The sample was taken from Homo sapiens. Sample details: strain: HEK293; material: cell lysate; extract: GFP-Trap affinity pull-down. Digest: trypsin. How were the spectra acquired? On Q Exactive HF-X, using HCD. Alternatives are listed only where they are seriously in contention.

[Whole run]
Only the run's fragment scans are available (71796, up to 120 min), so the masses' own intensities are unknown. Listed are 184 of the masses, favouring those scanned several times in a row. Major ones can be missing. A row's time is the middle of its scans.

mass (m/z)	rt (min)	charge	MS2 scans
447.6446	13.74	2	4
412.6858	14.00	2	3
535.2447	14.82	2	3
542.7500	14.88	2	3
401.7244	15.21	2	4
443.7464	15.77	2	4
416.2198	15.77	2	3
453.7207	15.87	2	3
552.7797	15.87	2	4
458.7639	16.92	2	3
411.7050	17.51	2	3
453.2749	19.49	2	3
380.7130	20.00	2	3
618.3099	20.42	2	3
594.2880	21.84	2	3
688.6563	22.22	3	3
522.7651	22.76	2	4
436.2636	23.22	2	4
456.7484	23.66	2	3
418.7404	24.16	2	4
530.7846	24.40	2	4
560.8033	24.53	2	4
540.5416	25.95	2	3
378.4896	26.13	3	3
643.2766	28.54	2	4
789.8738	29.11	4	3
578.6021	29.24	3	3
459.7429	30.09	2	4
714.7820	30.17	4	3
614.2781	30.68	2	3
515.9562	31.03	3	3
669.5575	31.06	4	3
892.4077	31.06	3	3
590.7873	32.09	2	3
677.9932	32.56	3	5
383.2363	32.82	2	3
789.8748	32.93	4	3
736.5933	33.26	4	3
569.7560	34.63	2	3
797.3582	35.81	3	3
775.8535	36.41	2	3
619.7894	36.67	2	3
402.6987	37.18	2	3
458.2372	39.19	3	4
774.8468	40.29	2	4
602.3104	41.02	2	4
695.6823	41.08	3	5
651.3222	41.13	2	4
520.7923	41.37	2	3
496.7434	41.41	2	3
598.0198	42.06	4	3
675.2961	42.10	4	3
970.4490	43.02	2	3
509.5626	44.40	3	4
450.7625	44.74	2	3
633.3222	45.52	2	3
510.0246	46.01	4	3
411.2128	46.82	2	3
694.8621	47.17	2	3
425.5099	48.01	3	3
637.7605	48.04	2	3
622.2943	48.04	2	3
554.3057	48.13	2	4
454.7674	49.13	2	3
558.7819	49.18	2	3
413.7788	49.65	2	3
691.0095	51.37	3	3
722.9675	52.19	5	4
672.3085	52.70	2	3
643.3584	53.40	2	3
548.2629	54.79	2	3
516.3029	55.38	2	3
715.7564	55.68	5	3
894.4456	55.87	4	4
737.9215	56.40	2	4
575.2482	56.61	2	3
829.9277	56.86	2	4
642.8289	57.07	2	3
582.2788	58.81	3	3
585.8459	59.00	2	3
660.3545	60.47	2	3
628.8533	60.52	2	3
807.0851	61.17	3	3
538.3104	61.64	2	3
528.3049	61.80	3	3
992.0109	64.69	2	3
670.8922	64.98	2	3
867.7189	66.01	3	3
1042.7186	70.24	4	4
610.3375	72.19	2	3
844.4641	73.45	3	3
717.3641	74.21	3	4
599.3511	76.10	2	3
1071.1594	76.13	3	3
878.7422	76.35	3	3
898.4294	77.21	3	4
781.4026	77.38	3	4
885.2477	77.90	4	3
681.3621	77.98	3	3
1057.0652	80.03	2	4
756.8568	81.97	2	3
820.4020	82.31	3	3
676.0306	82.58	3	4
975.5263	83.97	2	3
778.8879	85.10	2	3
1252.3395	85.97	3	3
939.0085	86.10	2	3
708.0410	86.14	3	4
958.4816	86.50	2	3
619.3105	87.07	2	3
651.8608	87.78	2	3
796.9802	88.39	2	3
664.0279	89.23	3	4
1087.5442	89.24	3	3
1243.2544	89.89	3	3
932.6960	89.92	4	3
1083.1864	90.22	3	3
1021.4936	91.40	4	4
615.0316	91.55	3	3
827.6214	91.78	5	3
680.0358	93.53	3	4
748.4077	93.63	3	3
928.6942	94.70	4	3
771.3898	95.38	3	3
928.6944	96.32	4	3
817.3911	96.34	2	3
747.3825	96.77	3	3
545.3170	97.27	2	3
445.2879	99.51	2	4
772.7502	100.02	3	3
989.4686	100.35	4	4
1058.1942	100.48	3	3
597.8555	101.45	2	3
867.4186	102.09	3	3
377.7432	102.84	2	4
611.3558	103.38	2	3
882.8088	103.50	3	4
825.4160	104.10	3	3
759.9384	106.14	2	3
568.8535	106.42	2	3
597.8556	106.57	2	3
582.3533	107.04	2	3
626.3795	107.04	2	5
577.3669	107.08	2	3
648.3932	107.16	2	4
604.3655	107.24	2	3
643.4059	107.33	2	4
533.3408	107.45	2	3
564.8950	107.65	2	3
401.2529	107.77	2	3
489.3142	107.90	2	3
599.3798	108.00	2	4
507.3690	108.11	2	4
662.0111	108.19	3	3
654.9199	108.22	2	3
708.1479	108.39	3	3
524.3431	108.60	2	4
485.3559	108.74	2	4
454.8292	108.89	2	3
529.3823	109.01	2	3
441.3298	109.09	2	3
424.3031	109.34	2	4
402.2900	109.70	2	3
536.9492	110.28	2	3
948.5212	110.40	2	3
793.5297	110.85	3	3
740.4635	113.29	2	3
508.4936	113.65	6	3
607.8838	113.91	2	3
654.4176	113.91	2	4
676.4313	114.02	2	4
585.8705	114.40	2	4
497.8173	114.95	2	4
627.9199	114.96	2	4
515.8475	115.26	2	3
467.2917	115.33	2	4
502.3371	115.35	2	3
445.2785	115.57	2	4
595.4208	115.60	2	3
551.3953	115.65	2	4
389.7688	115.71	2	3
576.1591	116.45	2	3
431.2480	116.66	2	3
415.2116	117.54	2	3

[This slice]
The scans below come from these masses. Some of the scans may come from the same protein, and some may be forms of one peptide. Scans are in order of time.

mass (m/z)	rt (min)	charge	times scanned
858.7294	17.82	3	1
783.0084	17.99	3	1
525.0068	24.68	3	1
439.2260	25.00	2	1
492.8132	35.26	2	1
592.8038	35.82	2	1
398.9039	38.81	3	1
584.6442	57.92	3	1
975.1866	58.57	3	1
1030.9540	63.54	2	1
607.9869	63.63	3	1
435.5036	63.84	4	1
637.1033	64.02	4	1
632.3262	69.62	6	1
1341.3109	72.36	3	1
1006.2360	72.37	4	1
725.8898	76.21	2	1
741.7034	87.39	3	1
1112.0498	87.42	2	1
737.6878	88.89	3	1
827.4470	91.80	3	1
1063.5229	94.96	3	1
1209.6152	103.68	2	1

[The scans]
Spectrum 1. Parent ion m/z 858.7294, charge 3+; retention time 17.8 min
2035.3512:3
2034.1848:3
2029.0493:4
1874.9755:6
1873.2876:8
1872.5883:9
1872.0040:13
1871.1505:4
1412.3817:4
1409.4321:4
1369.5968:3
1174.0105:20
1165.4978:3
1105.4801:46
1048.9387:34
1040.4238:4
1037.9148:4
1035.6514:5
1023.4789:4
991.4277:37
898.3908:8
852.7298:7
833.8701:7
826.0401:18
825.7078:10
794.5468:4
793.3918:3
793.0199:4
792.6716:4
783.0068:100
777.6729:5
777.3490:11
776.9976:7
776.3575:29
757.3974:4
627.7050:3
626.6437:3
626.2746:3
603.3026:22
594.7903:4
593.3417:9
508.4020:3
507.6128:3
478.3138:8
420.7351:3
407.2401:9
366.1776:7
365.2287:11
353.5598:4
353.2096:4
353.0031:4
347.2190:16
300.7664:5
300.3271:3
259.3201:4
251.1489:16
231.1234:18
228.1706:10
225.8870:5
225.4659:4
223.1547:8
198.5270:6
Ranked matches:
1. VKHLDGEEDGSSDQSQASGTTGGRR (0.90)
Explained peaks: y12++ 603.3026; y16++ 776.3575; y17++ 833.8701; y18++ 898.3908; y20++ 991.4277; y21++ 1048.9387; y22++ 1105.4801; y23++ 1174.0105; y23+++ 783.0068; y24+++ 825.7078; b2 228.1706; b3 365.2287; b4 478.3138; b5 593.3417; b9 1023.4789; b13 1369.5968; y12-NH3++ 594.7903; y21-NH3++ 1040.4238; y23-NH3++ 1165.4978; b3-H2O 347.2190; precursor-H2O+++ 852.7298; HL-CO internal 223.1547; HL internal 251.1489; HLD internal 366.1776; y24+++ isotope 826.0401

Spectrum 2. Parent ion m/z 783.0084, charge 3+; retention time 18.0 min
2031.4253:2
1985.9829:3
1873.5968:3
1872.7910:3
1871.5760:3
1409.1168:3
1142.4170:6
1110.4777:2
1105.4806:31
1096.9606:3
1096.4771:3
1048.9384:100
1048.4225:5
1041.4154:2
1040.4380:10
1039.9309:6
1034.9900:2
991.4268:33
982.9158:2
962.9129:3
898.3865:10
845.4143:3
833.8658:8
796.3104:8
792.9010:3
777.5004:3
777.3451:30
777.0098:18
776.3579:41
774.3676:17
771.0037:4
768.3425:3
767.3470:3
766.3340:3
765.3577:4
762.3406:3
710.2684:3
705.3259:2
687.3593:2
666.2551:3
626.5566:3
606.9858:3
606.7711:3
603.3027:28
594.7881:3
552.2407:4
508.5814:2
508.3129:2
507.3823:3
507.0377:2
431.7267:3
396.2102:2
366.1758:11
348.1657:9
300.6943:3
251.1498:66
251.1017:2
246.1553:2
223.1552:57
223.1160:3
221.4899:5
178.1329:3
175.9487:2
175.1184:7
Against scan 1, this peptide measures about 227.16 Da lighter. Shared peaks include that scan's y12++, y16++, y17++, y18++, y20++, y21++ and y22++. Shifted by that mass: scan 1's b4 to 251.1498 (b2 here), b5 to 366.1758 (b3 here), b9 to 796.3104 (b7 here), b13 to 1142.4170 (b11 here).
Ranked matches:
1. HLDGEEDGSSDQSQASGTTGGRR (0.99)
Explained peaks: y1 175.1184; y8++ 396.2102; y9++ 431.7267; y12++ 603.3027; y16++ 776.3579; y17++ 833.8658; y18++ 898.3865; y19++ 962.9129; y20++ 991.4268; y21++ 1048.9384; y22++ 1105.4806; b2 251.1498; b3 366.1758; b5 552.2407; b7 796.3104; b11 1142.4170; y7-NH3 687.3593; y9-NH3 845.4143; y12-NH3++ 594.7881; y16-H2O++ 767.3470; y20-NH3++ 982.9158; y21-H2O++ 1039.9309; y22-H2O++ 1096.4771; y22-NH3++ 1096.9606; b3-H2O 348.1657; a2 223.1552; precursor-H2O+++ 777.0098; precursor-H2O+++ isotope 777.3451; y21-H2O++ isotope 1040.4380

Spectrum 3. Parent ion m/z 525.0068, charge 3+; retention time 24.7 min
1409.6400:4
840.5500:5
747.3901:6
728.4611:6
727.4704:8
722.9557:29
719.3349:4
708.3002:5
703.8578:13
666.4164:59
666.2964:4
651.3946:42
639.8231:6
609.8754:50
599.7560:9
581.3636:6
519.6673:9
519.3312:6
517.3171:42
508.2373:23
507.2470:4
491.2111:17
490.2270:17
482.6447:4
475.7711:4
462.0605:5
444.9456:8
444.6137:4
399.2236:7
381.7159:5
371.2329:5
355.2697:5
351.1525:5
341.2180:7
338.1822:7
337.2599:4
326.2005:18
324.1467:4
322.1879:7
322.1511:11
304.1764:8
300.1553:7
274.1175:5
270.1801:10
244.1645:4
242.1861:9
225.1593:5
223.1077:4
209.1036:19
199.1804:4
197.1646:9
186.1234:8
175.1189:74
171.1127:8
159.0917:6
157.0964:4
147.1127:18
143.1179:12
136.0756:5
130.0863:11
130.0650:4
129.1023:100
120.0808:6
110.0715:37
Ranked matches:
1. KLIGKPLQPARPVR (0.99)
Explained peaks: y1 175.1189; y3++ 186.1234; y9++ 517.3171; y10++ 581.3636; y11++ 609.8754; y12++ 666.4164; y12+++ 444.6137; y13++ 722.9557; b2 242.1861; b3 355.2697; b2-NH3 225.1593; b3-H2O 337.2599; precursor-NH3+++ 519.3312; precursor-NH3+++ isotope 519.6673

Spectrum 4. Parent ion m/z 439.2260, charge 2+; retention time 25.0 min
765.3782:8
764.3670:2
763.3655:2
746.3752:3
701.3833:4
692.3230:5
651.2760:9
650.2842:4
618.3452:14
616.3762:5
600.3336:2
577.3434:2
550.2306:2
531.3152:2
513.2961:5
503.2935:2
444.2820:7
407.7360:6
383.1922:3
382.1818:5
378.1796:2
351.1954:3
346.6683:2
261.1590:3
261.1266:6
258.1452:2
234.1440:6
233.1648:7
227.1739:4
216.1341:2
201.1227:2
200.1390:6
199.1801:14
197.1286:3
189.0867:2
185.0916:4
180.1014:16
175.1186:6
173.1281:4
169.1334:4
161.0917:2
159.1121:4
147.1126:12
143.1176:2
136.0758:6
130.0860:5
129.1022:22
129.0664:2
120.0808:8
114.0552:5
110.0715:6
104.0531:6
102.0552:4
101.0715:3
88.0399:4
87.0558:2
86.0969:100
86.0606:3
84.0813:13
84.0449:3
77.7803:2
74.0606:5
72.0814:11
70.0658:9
Ranked matches:
1. LLTGDCQK (0.98)
Explained peaks: y1 147.1126; y3 378.1796; y5 550.2306; y6 651.2760; y7 764.3670; b2 227.1739; y1-H2O 129.1022; y1-NH3 130.0860; y2-NH3 258.1452; a2 199.1801; immonium T 74.0606; immonium Q-NH3 84.0449; immonium K-NH3 84.0813; immonium L/I 86.0969; immonium D 88.0399; immonium Q 101.0715
Probably mixed in: IM[Oxidation]SSPLSK (2+), giving y2 234.1440; b2 261.1266; y4 444.2820; y5 531.3152; y6 618.3452; y7 765.3782

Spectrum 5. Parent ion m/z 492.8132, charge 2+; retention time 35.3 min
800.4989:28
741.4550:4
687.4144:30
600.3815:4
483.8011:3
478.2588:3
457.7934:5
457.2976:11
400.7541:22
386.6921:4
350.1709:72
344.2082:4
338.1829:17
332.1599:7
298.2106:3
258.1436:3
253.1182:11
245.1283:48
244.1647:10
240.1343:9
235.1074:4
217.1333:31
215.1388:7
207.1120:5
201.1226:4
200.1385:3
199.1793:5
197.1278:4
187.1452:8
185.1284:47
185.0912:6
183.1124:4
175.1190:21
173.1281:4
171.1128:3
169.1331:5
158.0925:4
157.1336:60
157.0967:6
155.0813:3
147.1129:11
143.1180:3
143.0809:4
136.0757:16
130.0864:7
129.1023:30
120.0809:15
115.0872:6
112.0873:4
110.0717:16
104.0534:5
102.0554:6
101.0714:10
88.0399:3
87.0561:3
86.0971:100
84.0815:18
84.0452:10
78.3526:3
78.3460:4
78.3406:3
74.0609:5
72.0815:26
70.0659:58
Ranked matches:
1. ALLSLRSPK (0.99)
Explained peaks: y1 147.1129; y2 244.1647; y5 600.3815; y6 687.4144; y6++ 344.2082; y7 800.4989; y7++ 400.7541; y8++ 457.2976; b2 185.1284; b3 298.2106; b7 741.4550; y1-H2O 129.1023; y1-NH3 130.0864; a2 157.1336; precursor-H2O++ 483.8011; SP-CO internal 157.0967; LS-CO internal 173.1281; LS-H2O internal 183.1124; SP internal 185.0912; LS internal 201.1226; immonium P 70.0659; immonium K-NH3 84.0815; immonium L/I 86.0971; immonium R-NH3 112.0873

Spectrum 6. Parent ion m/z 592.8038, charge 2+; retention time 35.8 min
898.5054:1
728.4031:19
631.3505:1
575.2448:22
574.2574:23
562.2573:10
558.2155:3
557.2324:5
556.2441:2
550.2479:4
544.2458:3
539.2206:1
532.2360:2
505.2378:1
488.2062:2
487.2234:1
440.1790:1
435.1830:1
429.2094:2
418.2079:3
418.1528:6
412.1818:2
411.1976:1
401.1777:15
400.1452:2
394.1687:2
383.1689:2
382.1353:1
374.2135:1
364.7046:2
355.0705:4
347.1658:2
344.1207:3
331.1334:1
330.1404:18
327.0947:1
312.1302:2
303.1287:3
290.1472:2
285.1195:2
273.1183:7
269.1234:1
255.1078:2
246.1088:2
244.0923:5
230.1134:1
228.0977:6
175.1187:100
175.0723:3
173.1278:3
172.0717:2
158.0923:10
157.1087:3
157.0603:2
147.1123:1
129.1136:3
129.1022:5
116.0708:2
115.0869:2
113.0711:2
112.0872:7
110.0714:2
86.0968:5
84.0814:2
Ranked matches:
1. NGDGLPSAVAQR (0.99)
Explained peaks: y1 175.1187; y3 374.2135; y6 631.3505; y7 728.4031; y7++ 364.7046; y9 898.5054; b2 172.0717; b4 344.1207; y1-H2O 157.1087; y1-NH3 158.0923; b4-NH3 327.0947; b5-NH3 440.1790; immonium L/I 86.0968; immonium R-NH3 112.0872; immonium R 129.1136

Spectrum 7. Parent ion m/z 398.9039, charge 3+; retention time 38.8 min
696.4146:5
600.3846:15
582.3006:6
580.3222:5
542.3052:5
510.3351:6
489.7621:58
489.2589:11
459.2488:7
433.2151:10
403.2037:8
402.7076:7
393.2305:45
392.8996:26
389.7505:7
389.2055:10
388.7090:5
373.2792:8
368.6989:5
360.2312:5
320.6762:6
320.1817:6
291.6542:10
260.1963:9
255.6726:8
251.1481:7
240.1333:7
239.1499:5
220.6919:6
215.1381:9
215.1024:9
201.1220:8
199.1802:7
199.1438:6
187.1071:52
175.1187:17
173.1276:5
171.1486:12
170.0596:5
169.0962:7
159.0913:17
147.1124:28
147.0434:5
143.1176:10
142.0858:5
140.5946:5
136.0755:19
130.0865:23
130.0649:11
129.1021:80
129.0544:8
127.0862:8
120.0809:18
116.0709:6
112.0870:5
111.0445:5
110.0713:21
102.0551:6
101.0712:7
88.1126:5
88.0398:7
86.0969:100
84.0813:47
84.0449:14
Ranked matches:
1. QKEIWHLLK (0.98)
Explained peaks: y1 147.1124; y2 260.1963; y3 373.2792; y4 510.3351; y4++ 255.6726; y5 696.4146; y1-H2O 129.1021; y1-NH3 130.0865; b2-H2O 239.1499; b2-NH3 240.1333; b2-H2O++ 120.0809; b6-H2O++ 402.7076; b6-NH3++ 403.2037; b7-H2O++ 459.2488; a1 101.0712; precursor-H2O+++ 392.8996; precursor-NH3+++ 393.2305; immonium E-H2O 84.0449; immonium K-NH3 84.0813; immonium L/I 86.0969; immonium E 102.0551; immonium H 110.0713; immonium W 159.0913

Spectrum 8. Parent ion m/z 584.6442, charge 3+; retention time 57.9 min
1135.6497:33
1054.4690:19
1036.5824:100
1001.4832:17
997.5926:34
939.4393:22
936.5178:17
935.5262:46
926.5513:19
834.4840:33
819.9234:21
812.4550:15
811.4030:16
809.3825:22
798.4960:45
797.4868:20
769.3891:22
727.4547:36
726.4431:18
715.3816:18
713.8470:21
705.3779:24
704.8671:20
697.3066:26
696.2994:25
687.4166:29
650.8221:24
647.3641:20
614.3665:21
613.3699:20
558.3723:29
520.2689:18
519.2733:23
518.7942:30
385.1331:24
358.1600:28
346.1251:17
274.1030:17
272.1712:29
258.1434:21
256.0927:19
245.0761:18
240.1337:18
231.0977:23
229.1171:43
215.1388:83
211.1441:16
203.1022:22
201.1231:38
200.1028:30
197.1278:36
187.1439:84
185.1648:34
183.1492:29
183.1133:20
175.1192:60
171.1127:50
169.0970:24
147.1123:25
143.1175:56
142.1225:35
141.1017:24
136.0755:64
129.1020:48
Ranked matches:
1. ITEDSAVTTFEALKAR (0.99)
Explained peaks: y1 175.1192; y5 558.3723; y6 687.4166; y7 834.4840; y8 935.5262; y9 1036.5824; y9++ 518.7942; y10 1135.6497; y12++ 647.3641; y13++ 704.8671; y14++ 769.3891; y15++ 819.9234; b2 215.1388; y15-NH3++ 811.4030; b2-H2O 197.1278; a2 187.1439; SAV-H2O internal 240.1337; DSA-H2O internal 256.0927; SAV internal 258.1434; DSA internal 274.1030; TED internal 346.1251

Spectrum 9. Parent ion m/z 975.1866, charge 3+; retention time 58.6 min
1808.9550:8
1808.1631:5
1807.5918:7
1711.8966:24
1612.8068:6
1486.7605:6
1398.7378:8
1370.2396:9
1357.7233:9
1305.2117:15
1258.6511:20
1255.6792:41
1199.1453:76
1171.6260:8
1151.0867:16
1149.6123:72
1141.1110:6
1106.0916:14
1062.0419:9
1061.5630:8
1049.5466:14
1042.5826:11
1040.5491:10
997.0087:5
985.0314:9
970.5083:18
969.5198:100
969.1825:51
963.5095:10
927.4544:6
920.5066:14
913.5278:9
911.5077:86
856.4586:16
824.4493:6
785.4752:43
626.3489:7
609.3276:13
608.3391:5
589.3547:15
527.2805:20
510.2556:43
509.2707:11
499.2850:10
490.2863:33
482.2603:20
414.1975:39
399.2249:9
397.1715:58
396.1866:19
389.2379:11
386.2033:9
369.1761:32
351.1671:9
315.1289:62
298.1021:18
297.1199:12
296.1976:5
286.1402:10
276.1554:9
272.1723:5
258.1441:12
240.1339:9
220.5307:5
Ranked matches:
1. QGEVIVSIEEKPKEVSEEQPVVTLEK (0.99)
Explained peaks: y2 276.1554; y3 389.2379; y4 490.2863; y5 589.3547; y7 785.4752; y8 913.5278; y9 1042.5826; y10 1171.6260; y11 1258.6511; y12 1357.7233; y13 1486.7605; y15 1711.8966; y15++ 856.4586; y16++ 920.5066; y17++ 985.0314; y18++ 1049.5466; y19++ 1106.0916; y20++ 1149.6123; y21++ 1199.1453; y22++ 1255.6792; y23++ 1305.2117; b3 315.1289; b4 414.1975; b5 527.2805; b6 626.3489; y2-H2O 258.1441; y16-H2O++ 911.5077; y18-H2O++ 1040.5491; b3-H2O 297.1199; b3-NH3 298.1021; b4-H2O 396.1866; b4-NH3 397.1715; b5-H2O 509.2707; b5-NH3 510.2556; b6-H2O 608.3391; b6-NH3 609.3276; b15-H2O++ 824.4493; b18-H2O++ 997.0087; a4 386.2033; a5 499.2850; precursor-H2O+++ 969.1825; precursor-NH3+++ 969.5198; GEV internal 286.1402; PVV internal 296.1976; GEVI internal 399.2249

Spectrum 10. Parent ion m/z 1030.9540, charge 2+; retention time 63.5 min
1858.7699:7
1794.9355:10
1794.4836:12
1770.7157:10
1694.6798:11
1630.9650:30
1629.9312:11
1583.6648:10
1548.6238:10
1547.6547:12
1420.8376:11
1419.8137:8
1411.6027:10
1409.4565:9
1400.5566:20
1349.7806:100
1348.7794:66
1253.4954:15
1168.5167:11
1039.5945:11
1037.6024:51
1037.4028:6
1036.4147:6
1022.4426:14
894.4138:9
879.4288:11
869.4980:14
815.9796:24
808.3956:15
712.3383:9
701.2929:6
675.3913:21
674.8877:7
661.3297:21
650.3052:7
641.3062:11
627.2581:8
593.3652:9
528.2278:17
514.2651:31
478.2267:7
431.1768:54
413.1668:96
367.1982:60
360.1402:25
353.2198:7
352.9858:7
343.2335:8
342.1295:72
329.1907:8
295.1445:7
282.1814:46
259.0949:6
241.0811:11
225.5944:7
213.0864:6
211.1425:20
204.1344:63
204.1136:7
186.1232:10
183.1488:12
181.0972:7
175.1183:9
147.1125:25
Ranked matches:
1. KYGETANECGEAFFFYGK (0.99)
Explained peaks: y1 147.1125; y2 204.1344; y3 367.1982; y4 514.2651; y5 661.3297; y6 808.3956; y7 879.4288; y10 1168.5167; y12 1411.6027; y14 1583.6648; b4 478.2267; b6 650.3052; b12 1253.4954; b12++ 627.2581; b13 1400.5566; b14 1547.6547; y2-H2O 186.1232; b10-NH3 1036.4147; precursor-NH3++ 1022.4426

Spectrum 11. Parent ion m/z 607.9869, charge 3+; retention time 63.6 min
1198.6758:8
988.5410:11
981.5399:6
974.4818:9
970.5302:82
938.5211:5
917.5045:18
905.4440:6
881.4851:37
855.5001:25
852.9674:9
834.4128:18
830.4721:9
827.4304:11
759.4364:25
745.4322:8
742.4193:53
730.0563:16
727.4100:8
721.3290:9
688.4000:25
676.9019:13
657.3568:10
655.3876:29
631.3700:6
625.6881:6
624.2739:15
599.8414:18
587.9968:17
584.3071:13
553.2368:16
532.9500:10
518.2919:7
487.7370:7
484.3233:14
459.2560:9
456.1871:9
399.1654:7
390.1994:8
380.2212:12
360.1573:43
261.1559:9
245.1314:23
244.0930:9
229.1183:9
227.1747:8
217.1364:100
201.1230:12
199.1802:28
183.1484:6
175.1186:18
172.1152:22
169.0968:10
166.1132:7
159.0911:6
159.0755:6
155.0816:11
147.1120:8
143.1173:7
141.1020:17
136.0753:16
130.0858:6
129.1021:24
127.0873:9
Ranked matches:
1. APGPWDPLASAAGLKEGGK (0.99)
Explained peaks: y1 147.1120; y3 261.1559; y4 390.1994; y5 518.2919; y6 631.3700; y7 688.4000; y8 759.4364; y8++ 380.2212; y9 830.4721; y10 917.5045; y10++ 459.2560; y11 988.5410; y13 1198.6758; y13++ 599.8414; y14++ 657.3568; y16+++ 532.9500; y17++ 827.4304; y18+++ 584.3071; b2 169.0968; b6 624.2739; b7 721.3290; b8 834.4128; b9 905.4440; y1-H2O 129.1021; y1-NH3 130.0858; y11-H2O 970.5302; a2 141.1020; PG-CO internal 127.0873; PG internal 155.0816; AS internal 159.0755; EGG internal 244.0930; PWD internal 399.1654; GPWD internal 456.1871; PGPWD internal 553.2368; immonium W 159.0911

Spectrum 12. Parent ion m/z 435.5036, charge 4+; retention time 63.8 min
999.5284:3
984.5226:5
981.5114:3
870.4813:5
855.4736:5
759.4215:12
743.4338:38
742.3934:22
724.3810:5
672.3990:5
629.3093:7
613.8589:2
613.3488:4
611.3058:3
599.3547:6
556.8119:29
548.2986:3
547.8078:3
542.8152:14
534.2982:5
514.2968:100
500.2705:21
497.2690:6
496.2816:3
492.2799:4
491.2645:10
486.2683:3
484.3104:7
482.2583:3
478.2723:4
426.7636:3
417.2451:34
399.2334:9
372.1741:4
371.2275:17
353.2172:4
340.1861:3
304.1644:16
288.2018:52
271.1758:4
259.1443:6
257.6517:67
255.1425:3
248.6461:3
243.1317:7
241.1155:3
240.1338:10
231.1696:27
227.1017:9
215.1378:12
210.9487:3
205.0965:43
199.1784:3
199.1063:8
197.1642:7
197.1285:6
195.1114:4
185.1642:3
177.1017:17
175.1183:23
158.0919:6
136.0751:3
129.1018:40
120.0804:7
Ranked matches:
1. KEIEELKELLPEIR (0.99)
Explained peaks: y1 175.1183; y2 288.2018; y3 417.2451; y4 514.2968; y4++ 257.6517; b3 371.2275; b4 500.2705; b5 629.3093; b6 742.3934; b7 870.4813; b8 999.5284; b9++ 556.8119; b10++ 613.3488; y1-NH3 158.0919; y2-NH3 271.1758; y3-H2O 399.2334; y4-H2O 496.2816; y4-NH3 497.2690; y4-H2O++ 248.6461; b2-H2O 240.1338; b2-NH3 241.1155; b3-H2O 353.2172; b4-H2O 482.2583; b5-H2O 611.3058; b6-H2O 724.3810; b8-H2O 981.5114; b8-H2O++ 491.2645; b9-H2O++ 547.8078; b9-NH3++ 548.2986; PE-CO internal 199.1063; EI-CO internal 215.1378; PE internal 227.1017; EI internal 243.1317; LPE internal 340.1861; EIE internal 372.1741; LKEL internal 484.3104

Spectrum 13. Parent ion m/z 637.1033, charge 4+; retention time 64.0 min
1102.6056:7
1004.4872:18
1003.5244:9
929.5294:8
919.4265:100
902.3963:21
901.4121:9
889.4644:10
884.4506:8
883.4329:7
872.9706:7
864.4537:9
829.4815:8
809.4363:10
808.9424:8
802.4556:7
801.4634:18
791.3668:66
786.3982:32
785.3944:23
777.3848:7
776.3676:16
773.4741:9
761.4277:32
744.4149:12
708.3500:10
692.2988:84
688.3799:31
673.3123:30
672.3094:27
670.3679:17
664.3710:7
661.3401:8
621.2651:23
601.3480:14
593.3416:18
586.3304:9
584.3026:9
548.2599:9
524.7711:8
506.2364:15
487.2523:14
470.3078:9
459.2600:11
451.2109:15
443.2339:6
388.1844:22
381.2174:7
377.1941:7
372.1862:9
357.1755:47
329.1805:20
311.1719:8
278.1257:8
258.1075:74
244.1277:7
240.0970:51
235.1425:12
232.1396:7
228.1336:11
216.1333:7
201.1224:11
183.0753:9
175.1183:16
Ranked matches:
1. RLTVMSLQESGLKVNQPASFAIR (0.99)
Explained peaks: y1 175.1183; y5 593.3416; y6 664.3710; y7 761.4277; y7++ 381.2174; y9 1003.5244; y10 1102.6056; y14++ 744.4149; y15++ 808.9424; y16++ 872.9706; b4 470.3078; b5 601.3480; b6 688.3799; b7 801.4634; b8 929.5294; y16-NH3++ 864.4537; b6-H2O 670.3679; a7 773.4741

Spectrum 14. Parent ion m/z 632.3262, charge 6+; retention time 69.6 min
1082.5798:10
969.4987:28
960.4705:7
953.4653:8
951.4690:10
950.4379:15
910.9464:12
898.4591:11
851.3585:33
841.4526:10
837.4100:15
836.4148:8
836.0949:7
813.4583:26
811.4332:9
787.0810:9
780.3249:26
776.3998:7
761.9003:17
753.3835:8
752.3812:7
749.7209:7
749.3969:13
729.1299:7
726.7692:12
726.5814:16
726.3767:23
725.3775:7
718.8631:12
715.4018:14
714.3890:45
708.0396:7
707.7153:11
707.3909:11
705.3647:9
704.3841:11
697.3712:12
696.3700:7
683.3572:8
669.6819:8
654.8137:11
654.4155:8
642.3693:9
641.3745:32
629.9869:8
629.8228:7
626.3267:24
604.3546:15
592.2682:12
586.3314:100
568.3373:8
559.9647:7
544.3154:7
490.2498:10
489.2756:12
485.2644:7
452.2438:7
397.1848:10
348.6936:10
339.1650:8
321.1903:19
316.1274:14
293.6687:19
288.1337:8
Ranked matches:
1. VFGPGIEGKDVFREATTDFTVDSRPLTQVGGDHIK (0.60)
2. something else (0.40)
Explained peaks: y6 626.3267; y13++ 704.3841; y14++ 761.9003; y15++ 811.4332; y21+++ 753.3835; b18++ 960.4705; y7-H2O 707.3909; y8-NH3 836.4148; b18-H2O++ 951.4690

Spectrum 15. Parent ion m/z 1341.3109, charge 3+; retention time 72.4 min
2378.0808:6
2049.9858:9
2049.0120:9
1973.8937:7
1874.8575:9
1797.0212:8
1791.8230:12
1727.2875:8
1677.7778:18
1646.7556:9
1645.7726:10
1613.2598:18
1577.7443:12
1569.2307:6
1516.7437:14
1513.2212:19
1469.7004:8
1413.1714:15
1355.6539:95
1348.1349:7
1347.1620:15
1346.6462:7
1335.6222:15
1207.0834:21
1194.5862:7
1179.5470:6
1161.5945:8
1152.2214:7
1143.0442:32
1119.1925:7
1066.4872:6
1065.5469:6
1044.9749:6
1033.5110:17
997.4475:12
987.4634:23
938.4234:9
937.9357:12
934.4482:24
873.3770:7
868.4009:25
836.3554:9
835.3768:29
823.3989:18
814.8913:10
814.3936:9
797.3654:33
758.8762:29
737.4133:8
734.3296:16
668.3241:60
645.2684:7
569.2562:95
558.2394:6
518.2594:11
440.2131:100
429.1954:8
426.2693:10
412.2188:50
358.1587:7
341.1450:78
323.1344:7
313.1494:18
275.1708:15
Ranked matches:
1. [Gln->pyro-Glu]-QGTAVEVEAESLDPTVKPVDVGGDEPEEKVVTSENEAGK (0.99)
Explained peaks: y3 275.1708; y5 518.2594; y7 734.3296; y8 835.3768; y9 934.4482; y10 1033.5110; y11 1161.5945; y14 1516.7437; y14++ 758.8762; y15 1645.7726; y15++ 823.3989; y18 1874.8575; y18++ 937.9357; y19 1973.8937; y19++ 987.4634; y20++ 1044.9749; y22++ 1143.0442; y23++ 1207.0834; y26++ 1355.6539; y27++ 1413.1714; y29++ 1513.2212; y30++ 1577.7443; y31++ 1613.2598; y32++ 1677.7778; b4 341.1450; b5 440.2131; b6 569.2562; b7 668.3241; b8 797.3654; b9 868.4009; b10 997.4475; b20 2049.0120; y15-H2O++ 814.3936; y15-NH3++ 814.8913; y26-H2O++ 1346.6462; y26-NH3++ 1347.1620; y30-NH3++ 1569.2307; b4-H2O 323.1344; b12-H2O 1179.5470; b21-H2O++ 1065.5469; a4 313.1494; a5 412.2188; precursor-NH3+++ 1335.6222; EVE internal 358.1587; PTVK internal 426.2693; EVEA internal 429.1954

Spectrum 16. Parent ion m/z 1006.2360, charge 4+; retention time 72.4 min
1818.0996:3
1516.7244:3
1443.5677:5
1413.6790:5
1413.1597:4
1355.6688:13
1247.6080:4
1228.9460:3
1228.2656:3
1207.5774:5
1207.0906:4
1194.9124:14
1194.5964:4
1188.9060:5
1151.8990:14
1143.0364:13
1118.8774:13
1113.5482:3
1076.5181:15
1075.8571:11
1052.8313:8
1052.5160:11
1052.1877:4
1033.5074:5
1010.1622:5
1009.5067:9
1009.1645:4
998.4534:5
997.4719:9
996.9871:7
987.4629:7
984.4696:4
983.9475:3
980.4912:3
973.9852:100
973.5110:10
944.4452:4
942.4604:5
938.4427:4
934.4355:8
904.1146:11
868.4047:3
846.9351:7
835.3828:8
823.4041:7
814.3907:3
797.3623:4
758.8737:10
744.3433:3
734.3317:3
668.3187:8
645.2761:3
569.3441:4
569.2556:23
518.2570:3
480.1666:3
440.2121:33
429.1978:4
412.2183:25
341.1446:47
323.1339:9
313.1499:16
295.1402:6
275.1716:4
The same neutral mass as scan 15, at another charge and at about the same time. The peaks in common include scan 15's y10, y14, y14++, y15++, y19++, y22++, y23++ and y26++.
Ranked matches:
1. [Gln->pyro-Glu]-QGTAVEVEAESLDPTVKPVDVGGDEPEEKVVTSENEAGK (0.99)
Explained peaks: y3 275.1716; y5 518.2570; y7 734.3317; y8 835.3828; y9 934.4355; y10 1033.5074; y14 1516.7244; y14++ 758.8737; y15++ 823.4041; y19++ 987.4629; y22++ 1143.0364; y23++ 1207.0906; y26++ 1355.6688; y26+++ 904.1146; y27+++ 942.4604; y29+++ 1009.1645; y30+++ 1052.1877; y31+++ 1075.8571; y32+++ 1118.8774; y33+++ 1151.8990; y34+++ 1194.9124; b4 341.1446; b5 440.2121; b6 569.2556; b7 668.3187; b8 797.3623; b9 868.4047; y15-H2O++ 814.3907; y24-H2O++ 1247.6080; b4-H2O 323.1339; a4 313.1499; a5 412.2183; EVEA internal 429.1978; y29+++ isotope 1009.5067; y30+++ isotope 1052.5160

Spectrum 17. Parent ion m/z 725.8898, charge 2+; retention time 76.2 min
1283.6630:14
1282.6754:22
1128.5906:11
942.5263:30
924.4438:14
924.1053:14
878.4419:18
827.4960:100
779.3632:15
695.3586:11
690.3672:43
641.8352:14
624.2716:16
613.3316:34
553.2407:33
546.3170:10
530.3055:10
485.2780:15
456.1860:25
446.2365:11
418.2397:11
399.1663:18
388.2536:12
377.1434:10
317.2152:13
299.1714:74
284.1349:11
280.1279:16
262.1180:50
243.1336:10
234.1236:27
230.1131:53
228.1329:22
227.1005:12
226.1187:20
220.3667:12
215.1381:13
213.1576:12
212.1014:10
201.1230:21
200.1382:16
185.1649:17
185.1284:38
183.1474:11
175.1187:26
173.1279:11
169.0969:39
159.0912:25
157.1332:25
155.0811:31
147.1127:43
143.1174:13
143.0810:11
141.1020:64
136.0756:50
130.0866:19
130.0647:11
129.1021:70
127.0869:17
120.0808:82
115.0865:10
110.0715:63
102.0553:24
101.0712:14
Compared with scan 11, the neutral mass is about 371.17 Da lighter. Shared peaks include that scan's b2, b6 and y1. Moved by the same mass, divided by the ion's charge: scan 11's y8 to 388.2536 (y4 here), y10 to 546.3170 (y6 here), y13 to 827.4960 (y9 here), y17++ to 641.8352 (y13++ here).
Ranked matches:
1. APGPWDPLASAAGLK (0.99)
Explained peaks: y1 147.1127; y3 317.2152; y4 388.2536; y6 546.3170; y9 827.4960; y10 942.5263; y11 1128.5906; y12++ 613.3316; y13 1282.6754; y13++ 641.8352; y14++ 690.3672; b2 169.0969; b3 226.1187; b6 624.2716; y1-H2O 129.1021; y1-NH3 130.0866; a2 141.1020; ASA-H2O internal 212.1014; ASA internal 230.1131; PWD internal 399.1663; GPWD internal 456.1860; PGPWD internal 553.2407; immonium W 159.0912

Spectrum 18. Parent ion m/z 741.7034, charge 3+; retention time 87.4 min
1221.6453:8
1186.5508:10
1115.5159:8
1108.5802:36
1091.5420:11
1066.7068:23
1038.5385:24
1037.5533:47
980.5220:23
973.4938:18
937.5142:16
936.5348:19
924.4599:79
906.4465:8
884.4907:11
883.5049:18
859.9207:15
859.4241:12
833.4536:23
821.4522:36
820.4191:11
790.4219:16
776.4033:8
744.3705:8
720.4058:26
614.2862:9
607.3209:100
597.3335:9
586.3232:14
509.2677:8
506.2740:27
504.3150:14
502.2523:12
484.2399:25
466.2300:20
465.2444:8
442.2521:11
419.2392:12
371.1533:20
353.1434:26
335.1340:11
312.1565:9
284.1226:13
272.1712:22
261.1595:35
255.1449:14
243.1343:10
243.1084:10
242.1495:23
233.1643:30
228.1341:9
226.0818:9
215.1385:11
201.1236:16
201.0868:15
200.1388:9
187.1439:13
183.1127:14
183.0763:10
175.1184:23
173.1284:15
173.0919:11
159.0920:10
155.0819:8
Ranked matches:
1. EATSILEENQALCTITSFPR (0.99)
Explained peaks: y1 175.1184; y2 272.1712; y3 419.2392; y4 506.2740; y5 607.3209; y6 720.4058; y7 821.4522; y8 924.4599; y9 1037.5533; y10 1108.5802; b2 201.0868; b5 502.2523; b7 744.3705; b10 1115.5159; b11 1186.5508; y2-NH3 255.1449; y8-H2O 906.4465; y10-NH3 1091.5420; y19-H2O++ 1038.5385; b2-H2O 183.0763; b3-H2O 284.1226; b4-H2O 371.1533; b5-H2O 484.2399; b6-H2O 597.3335; a2 173.0919; SI-CO internal 173.1284; SI-H2O internal 183.1127; TI-CO internal 187.1439; SI internal 201.1236; TI internal 215.1385; NQ internal 243.1084; LE internal 243.1343

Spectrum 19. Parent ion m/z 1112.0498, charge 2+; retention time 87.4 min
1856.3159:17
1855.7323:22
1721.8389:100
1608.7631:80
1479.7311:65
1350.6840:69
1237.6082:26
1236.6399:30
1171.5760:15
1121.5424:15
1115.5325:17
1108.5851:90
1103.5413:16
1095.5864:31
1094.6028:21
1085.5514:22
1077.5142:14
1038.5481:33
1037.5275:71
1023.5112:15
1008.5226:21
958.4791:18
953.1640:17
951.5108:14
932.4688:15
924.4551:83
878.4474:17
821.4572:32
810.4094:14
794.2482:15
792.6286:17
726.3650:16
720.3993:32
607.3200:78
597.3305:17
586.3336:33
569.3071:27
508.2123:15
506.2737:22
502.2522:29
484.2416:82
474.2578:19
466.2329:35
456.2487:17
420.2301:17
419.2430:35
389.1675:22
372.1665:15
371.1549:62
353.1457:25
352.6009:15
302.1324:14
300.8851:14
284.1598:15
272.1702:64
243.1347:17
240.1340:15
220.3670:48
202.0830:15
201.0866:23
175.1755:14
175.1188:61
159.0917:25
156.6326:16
The same neutral mass as scan 18, at another charge and at about the same time. The peaks in common include scan 18's y2, y3, y4, y5, y6, y7, y8 and y10.
Ranked matches:
1. EATSILEENQALCTITSFPR (0.99)
Explained peaks: y1 175.1188; y2 272.1702; y3 419.2430; y4 506.2737; y5 607.3200; y6 720.3993; y7 821.4572; y8 924.4551; y9 1037.5275; y10 1108.5851; y11 1236.6399; y12 1350.6840; y13 1479.7311; y14 1608.7631; y15 1721.8389; b2 201.0866; b3 302.1324; b4 389.1675; b5 502.2522; b10 1115.5325; b4-H2O 371.1549; b5-H2O 484.2416; b6-H2O 597.3305; b7-H2O 726.3650; a5 474.2578; precursor-NH3++ 1103.5413; LE internal 243.1347

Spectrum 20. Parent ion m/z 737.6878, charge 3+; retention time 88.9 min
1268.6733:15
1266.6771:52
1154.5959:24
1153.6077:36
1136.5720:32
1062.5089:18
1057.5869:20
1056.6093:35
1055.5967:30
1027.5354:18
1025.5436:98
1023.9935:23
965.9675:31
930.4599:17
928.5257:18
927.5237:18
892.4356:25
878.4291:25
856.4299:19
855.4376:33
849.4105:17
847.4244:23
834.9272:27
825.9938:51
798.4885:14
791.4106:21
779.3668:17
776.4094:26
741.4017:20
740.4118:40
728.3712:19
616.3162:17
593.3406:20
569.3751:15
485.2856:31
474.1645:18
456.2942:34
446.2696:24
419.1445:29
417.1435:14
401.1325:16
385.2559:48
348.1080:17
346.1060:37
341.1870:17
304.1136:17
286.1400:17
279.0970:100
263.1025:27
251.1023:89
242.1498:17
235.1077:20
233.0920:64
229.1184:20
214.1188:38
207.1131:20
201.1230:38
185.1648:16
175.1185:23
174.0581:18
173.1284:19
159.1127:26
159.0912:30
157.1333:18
Ranked matches: unassigned

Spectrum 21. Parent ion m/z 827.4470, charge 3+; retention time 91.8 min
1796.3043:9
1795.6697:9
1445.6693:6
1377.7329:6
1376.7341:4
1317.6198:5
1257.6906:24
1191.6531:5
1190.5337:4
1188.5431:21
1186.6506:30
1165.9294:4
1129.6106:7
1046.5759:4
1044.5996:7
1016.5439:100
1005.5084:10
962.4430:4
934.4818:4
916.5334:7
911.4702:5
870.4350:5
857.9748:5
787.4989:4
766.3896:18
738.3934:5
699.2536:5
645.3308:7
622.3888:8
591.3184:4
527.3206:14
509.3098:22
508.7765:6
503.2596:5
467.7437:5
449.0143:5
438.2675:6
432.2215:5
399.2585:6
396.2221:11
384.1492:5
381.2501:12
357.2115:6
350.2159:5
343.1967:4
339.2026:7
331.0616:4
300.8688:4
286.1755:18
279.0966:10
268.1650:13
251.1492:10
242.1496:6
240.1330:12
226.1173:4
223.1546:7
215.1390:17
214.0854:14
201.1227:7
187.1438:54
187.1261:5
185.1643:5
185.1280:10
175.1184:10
Ranked matches:
1. HLVMGDIPAAVNAFQEAASLLGKK (0.90)
Explained peaks: y8 787.4989; y9 916.5334; y10 1044.5996; y11 1191.6531; y13 1376.7341; y17++ 857.9748; b2 251.1492; b3 350.2159; b7 766.3896; b8++ 432.2215; b9 934.4818; b9++ 467.7437; b10 1005.5084; b10++ 503.2596; b13++ 645.3308; a2 223.1546; a7 738.3934; y13 isotope 1377.7329

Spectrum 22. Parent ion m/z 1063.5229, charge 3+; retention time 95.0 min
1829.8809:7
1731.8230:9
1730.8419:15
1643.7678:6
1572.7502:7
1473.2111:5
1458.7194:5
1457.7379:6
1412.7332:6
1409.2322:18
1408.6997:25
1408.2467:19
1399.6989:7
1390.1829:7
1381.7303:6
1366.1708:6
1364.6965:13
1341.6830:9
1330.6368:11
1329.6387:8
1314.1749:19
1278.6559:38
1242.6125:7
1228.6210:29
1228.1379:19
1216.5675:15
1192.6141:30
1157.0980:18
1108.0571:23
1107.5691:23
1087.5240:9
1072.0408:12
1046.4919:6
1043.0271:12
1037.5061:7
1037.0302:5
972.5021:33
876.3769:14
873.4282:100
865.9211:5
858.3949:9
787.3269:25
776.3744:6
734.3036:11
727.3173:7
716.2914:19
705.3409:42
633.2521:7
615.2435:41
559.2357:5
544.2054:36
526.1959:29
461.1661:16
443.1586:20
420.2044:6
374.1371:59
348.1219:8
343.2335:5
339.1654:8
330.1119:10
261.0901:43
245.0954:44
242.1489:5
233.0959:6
Ranked matches:
1. [Acetyl]-AMESTATAAVAAELVSADKIEDVPAPSTSADK (0.99)
Explained peaks: y4 420.2044; y7 705.3409; y8 776.3744; y9 873.4282; y10 972.5021; y11 1087.5240; y12 1216.5675; y13 1329.6387; y14 1457.7379; y15 1572.7502; y17 1730.8419; y17++ 865.9211; y18 1829.8809; y21++ 1072.0408; y22++ 1107.5691; y23++ 1157.0980; y24++ 1192.6141; y25++ 1228.1379; y26++ 1278.6559; y27++ 1314.1749; y28++ 1364.6965; b2 245.0954; b3 374.1371; b4 461.1661; b6 633.2521; b7 734.3036; b9 876.3769; b11 1046.4919; b15 1458.7194; b18 1731.8230; b25++ 1242.6125; y29-NH3++ 1399.6989; b4-H2O 443.1586; b5-H2O 544.2054; b6-H2O 615.2435; b7-H2O 716.2914; b8-H2O 787.3269; b21-NH3++ 1043.0271; ME-CO internal 233.0959; AAV internal 242.1489; ME internal 261.0901; MES-H2O internal 330.1119; MES internal 348.1219; PSTSAD internal 559.2357; y13 isotope 1330.6368

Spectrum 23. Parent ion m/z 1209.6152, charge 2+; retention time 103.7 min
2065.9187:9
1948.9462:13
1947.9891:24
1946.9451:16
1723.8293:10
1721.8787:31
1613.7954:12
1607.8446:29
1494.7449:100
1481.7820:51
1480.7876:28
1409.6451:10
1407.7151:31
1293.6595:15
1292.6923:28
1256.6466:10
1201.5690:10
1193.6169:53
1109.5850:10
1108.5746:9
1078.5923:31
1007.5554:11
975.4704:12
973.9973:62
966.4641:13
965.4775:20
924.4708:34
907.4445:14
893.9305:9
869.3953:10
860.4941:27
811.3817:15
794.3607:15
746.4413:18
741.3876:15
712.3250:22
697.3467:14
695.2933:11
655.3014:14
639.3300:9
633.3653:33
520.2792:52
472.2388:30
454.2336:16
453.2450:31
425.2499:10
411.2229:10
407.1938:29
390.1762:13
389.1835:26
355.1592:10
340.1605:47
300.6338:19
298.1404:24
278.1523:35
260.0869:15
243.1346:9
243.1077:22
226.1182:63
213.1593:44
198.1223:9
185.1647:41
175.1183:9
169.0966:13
Ranked matches:
1. VLSGDPQNLSDVDAFNLLLEMK (0.99)
Explained peaks: y2 278.1523; y3 407.1938; y4 520.2792; y5 633.3653; y6 746.4413; y7 860.4941; y8 1007.5554; y9 1078.5923; y10 1193.6169; y11 1292.6923; y12 1407.7151; y13 1494.7449; y14 1607.8446; y15 1721.8787; y17++ 973.9973; b2 213.1593; b5 472.2388; b7 697.3467; b8 811.3817; b9 924.4708; y3-H2O 389.1835; y17-NH3++ 965.4775; b5-H2O 454.2336; b8-NH3 794.3607; b9-NH3 907.4445; a2 185.1647; PQ-CO internal 198.1223; PQ internal 226.1182; QN internal 243.1077; LE internal 243.1346; SGD internal 260.0869; PQN internal 340.1605; PQNL internal 453.2450; PQNLSD internal 655.3014

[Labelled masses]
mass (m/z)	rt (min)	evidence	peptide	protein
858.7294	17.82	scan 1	VKHLDGEEDGSSDQSQASGTTGGRR	MAGED2
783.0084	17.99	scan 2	HLDGEEDGSSDQSQASGTTGGRR	MAGED2
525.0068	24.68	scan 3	KLIGKPLQPARPVR	C8orf88
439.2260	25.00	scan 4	LLTGDCQK	GRWD1
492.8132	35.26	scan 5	ALLSLRSPK	MAGED2
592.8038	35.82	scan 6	NGDGLPSAVAQR	NUP188
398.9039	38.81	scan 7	QKEIWHLLK	CHUK
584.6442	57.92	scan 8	ITEDSAVTTFEALKAR	RNF220
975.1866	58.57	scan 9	QGEVIVSIEEKPKEVSEEQPVVTLEK	NASP
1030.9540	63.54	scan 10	KYGETANECGEAFFFYGK	NASP
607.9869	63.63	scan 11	APGPWDPLASAAGLKEGGK	DNAJB6
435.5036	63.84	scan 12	KEIEELKELLPEIR	NASP
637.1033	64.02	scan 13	RLTVMSLQESGLKVNQPASFAIR	FLNB
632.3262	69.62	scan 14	VFGPGIEGKDVFREATTDFTVDSRPLTQVGGDHIK (uncertain)	FLNB, if the peptide is right
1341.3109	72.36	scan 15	[Gln->pyro-Glu]-QGTAVEVEAESLDPTVKPVDVGGDEPEEKVVTSENEAGK	NASP
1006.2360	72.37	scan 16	[Gln->pyro-Glu]-QGTAVEVEAESLDPTVKPVDVGGDEPEEKVVTSENEAGK	NASP
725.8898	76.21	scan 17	APGPWDPLASAAGLK	DNAJB6
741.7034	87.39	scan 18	EATSILEENQALCTITSFPR	GCLC
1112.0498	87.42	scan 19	EATSILEENQALCTITSFPR	GCLC
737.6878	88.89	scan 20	no label	-
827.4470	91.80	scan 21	HLVMGDIPAAVNAFQEAASLLGKK	NASP
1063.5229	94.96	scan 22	[Acetyl]-AMESTATAAVAAELVSADKIEDVPAPSTSADK	NASP
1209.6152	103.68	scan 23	VLSGDPQNLSDVDAFNLLLEMK	TRABD

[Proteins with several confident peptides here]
- Scans 1, 2 and 5: 3 peptides of Melanoma-associated antigen D2 (MAGED2, Q9UNF1). These scans cover residues 180-204 and 241-249 of its 606 residues.
- Scans 9, 10, 12, 15, 16, 21 and 22: 6 peptides of Nuclear autoantigenic sperm protein (NASP, P49321). These scans cover residues 2-33, 53-93, 263-327 and 637-650 of its 788 residues.
- Scans 11 and 17: 2 peptides of DnaJ homolog subfamily B member 6 (DNAJB6, O75190). These scans cover residues 288-306 of its 326 residues.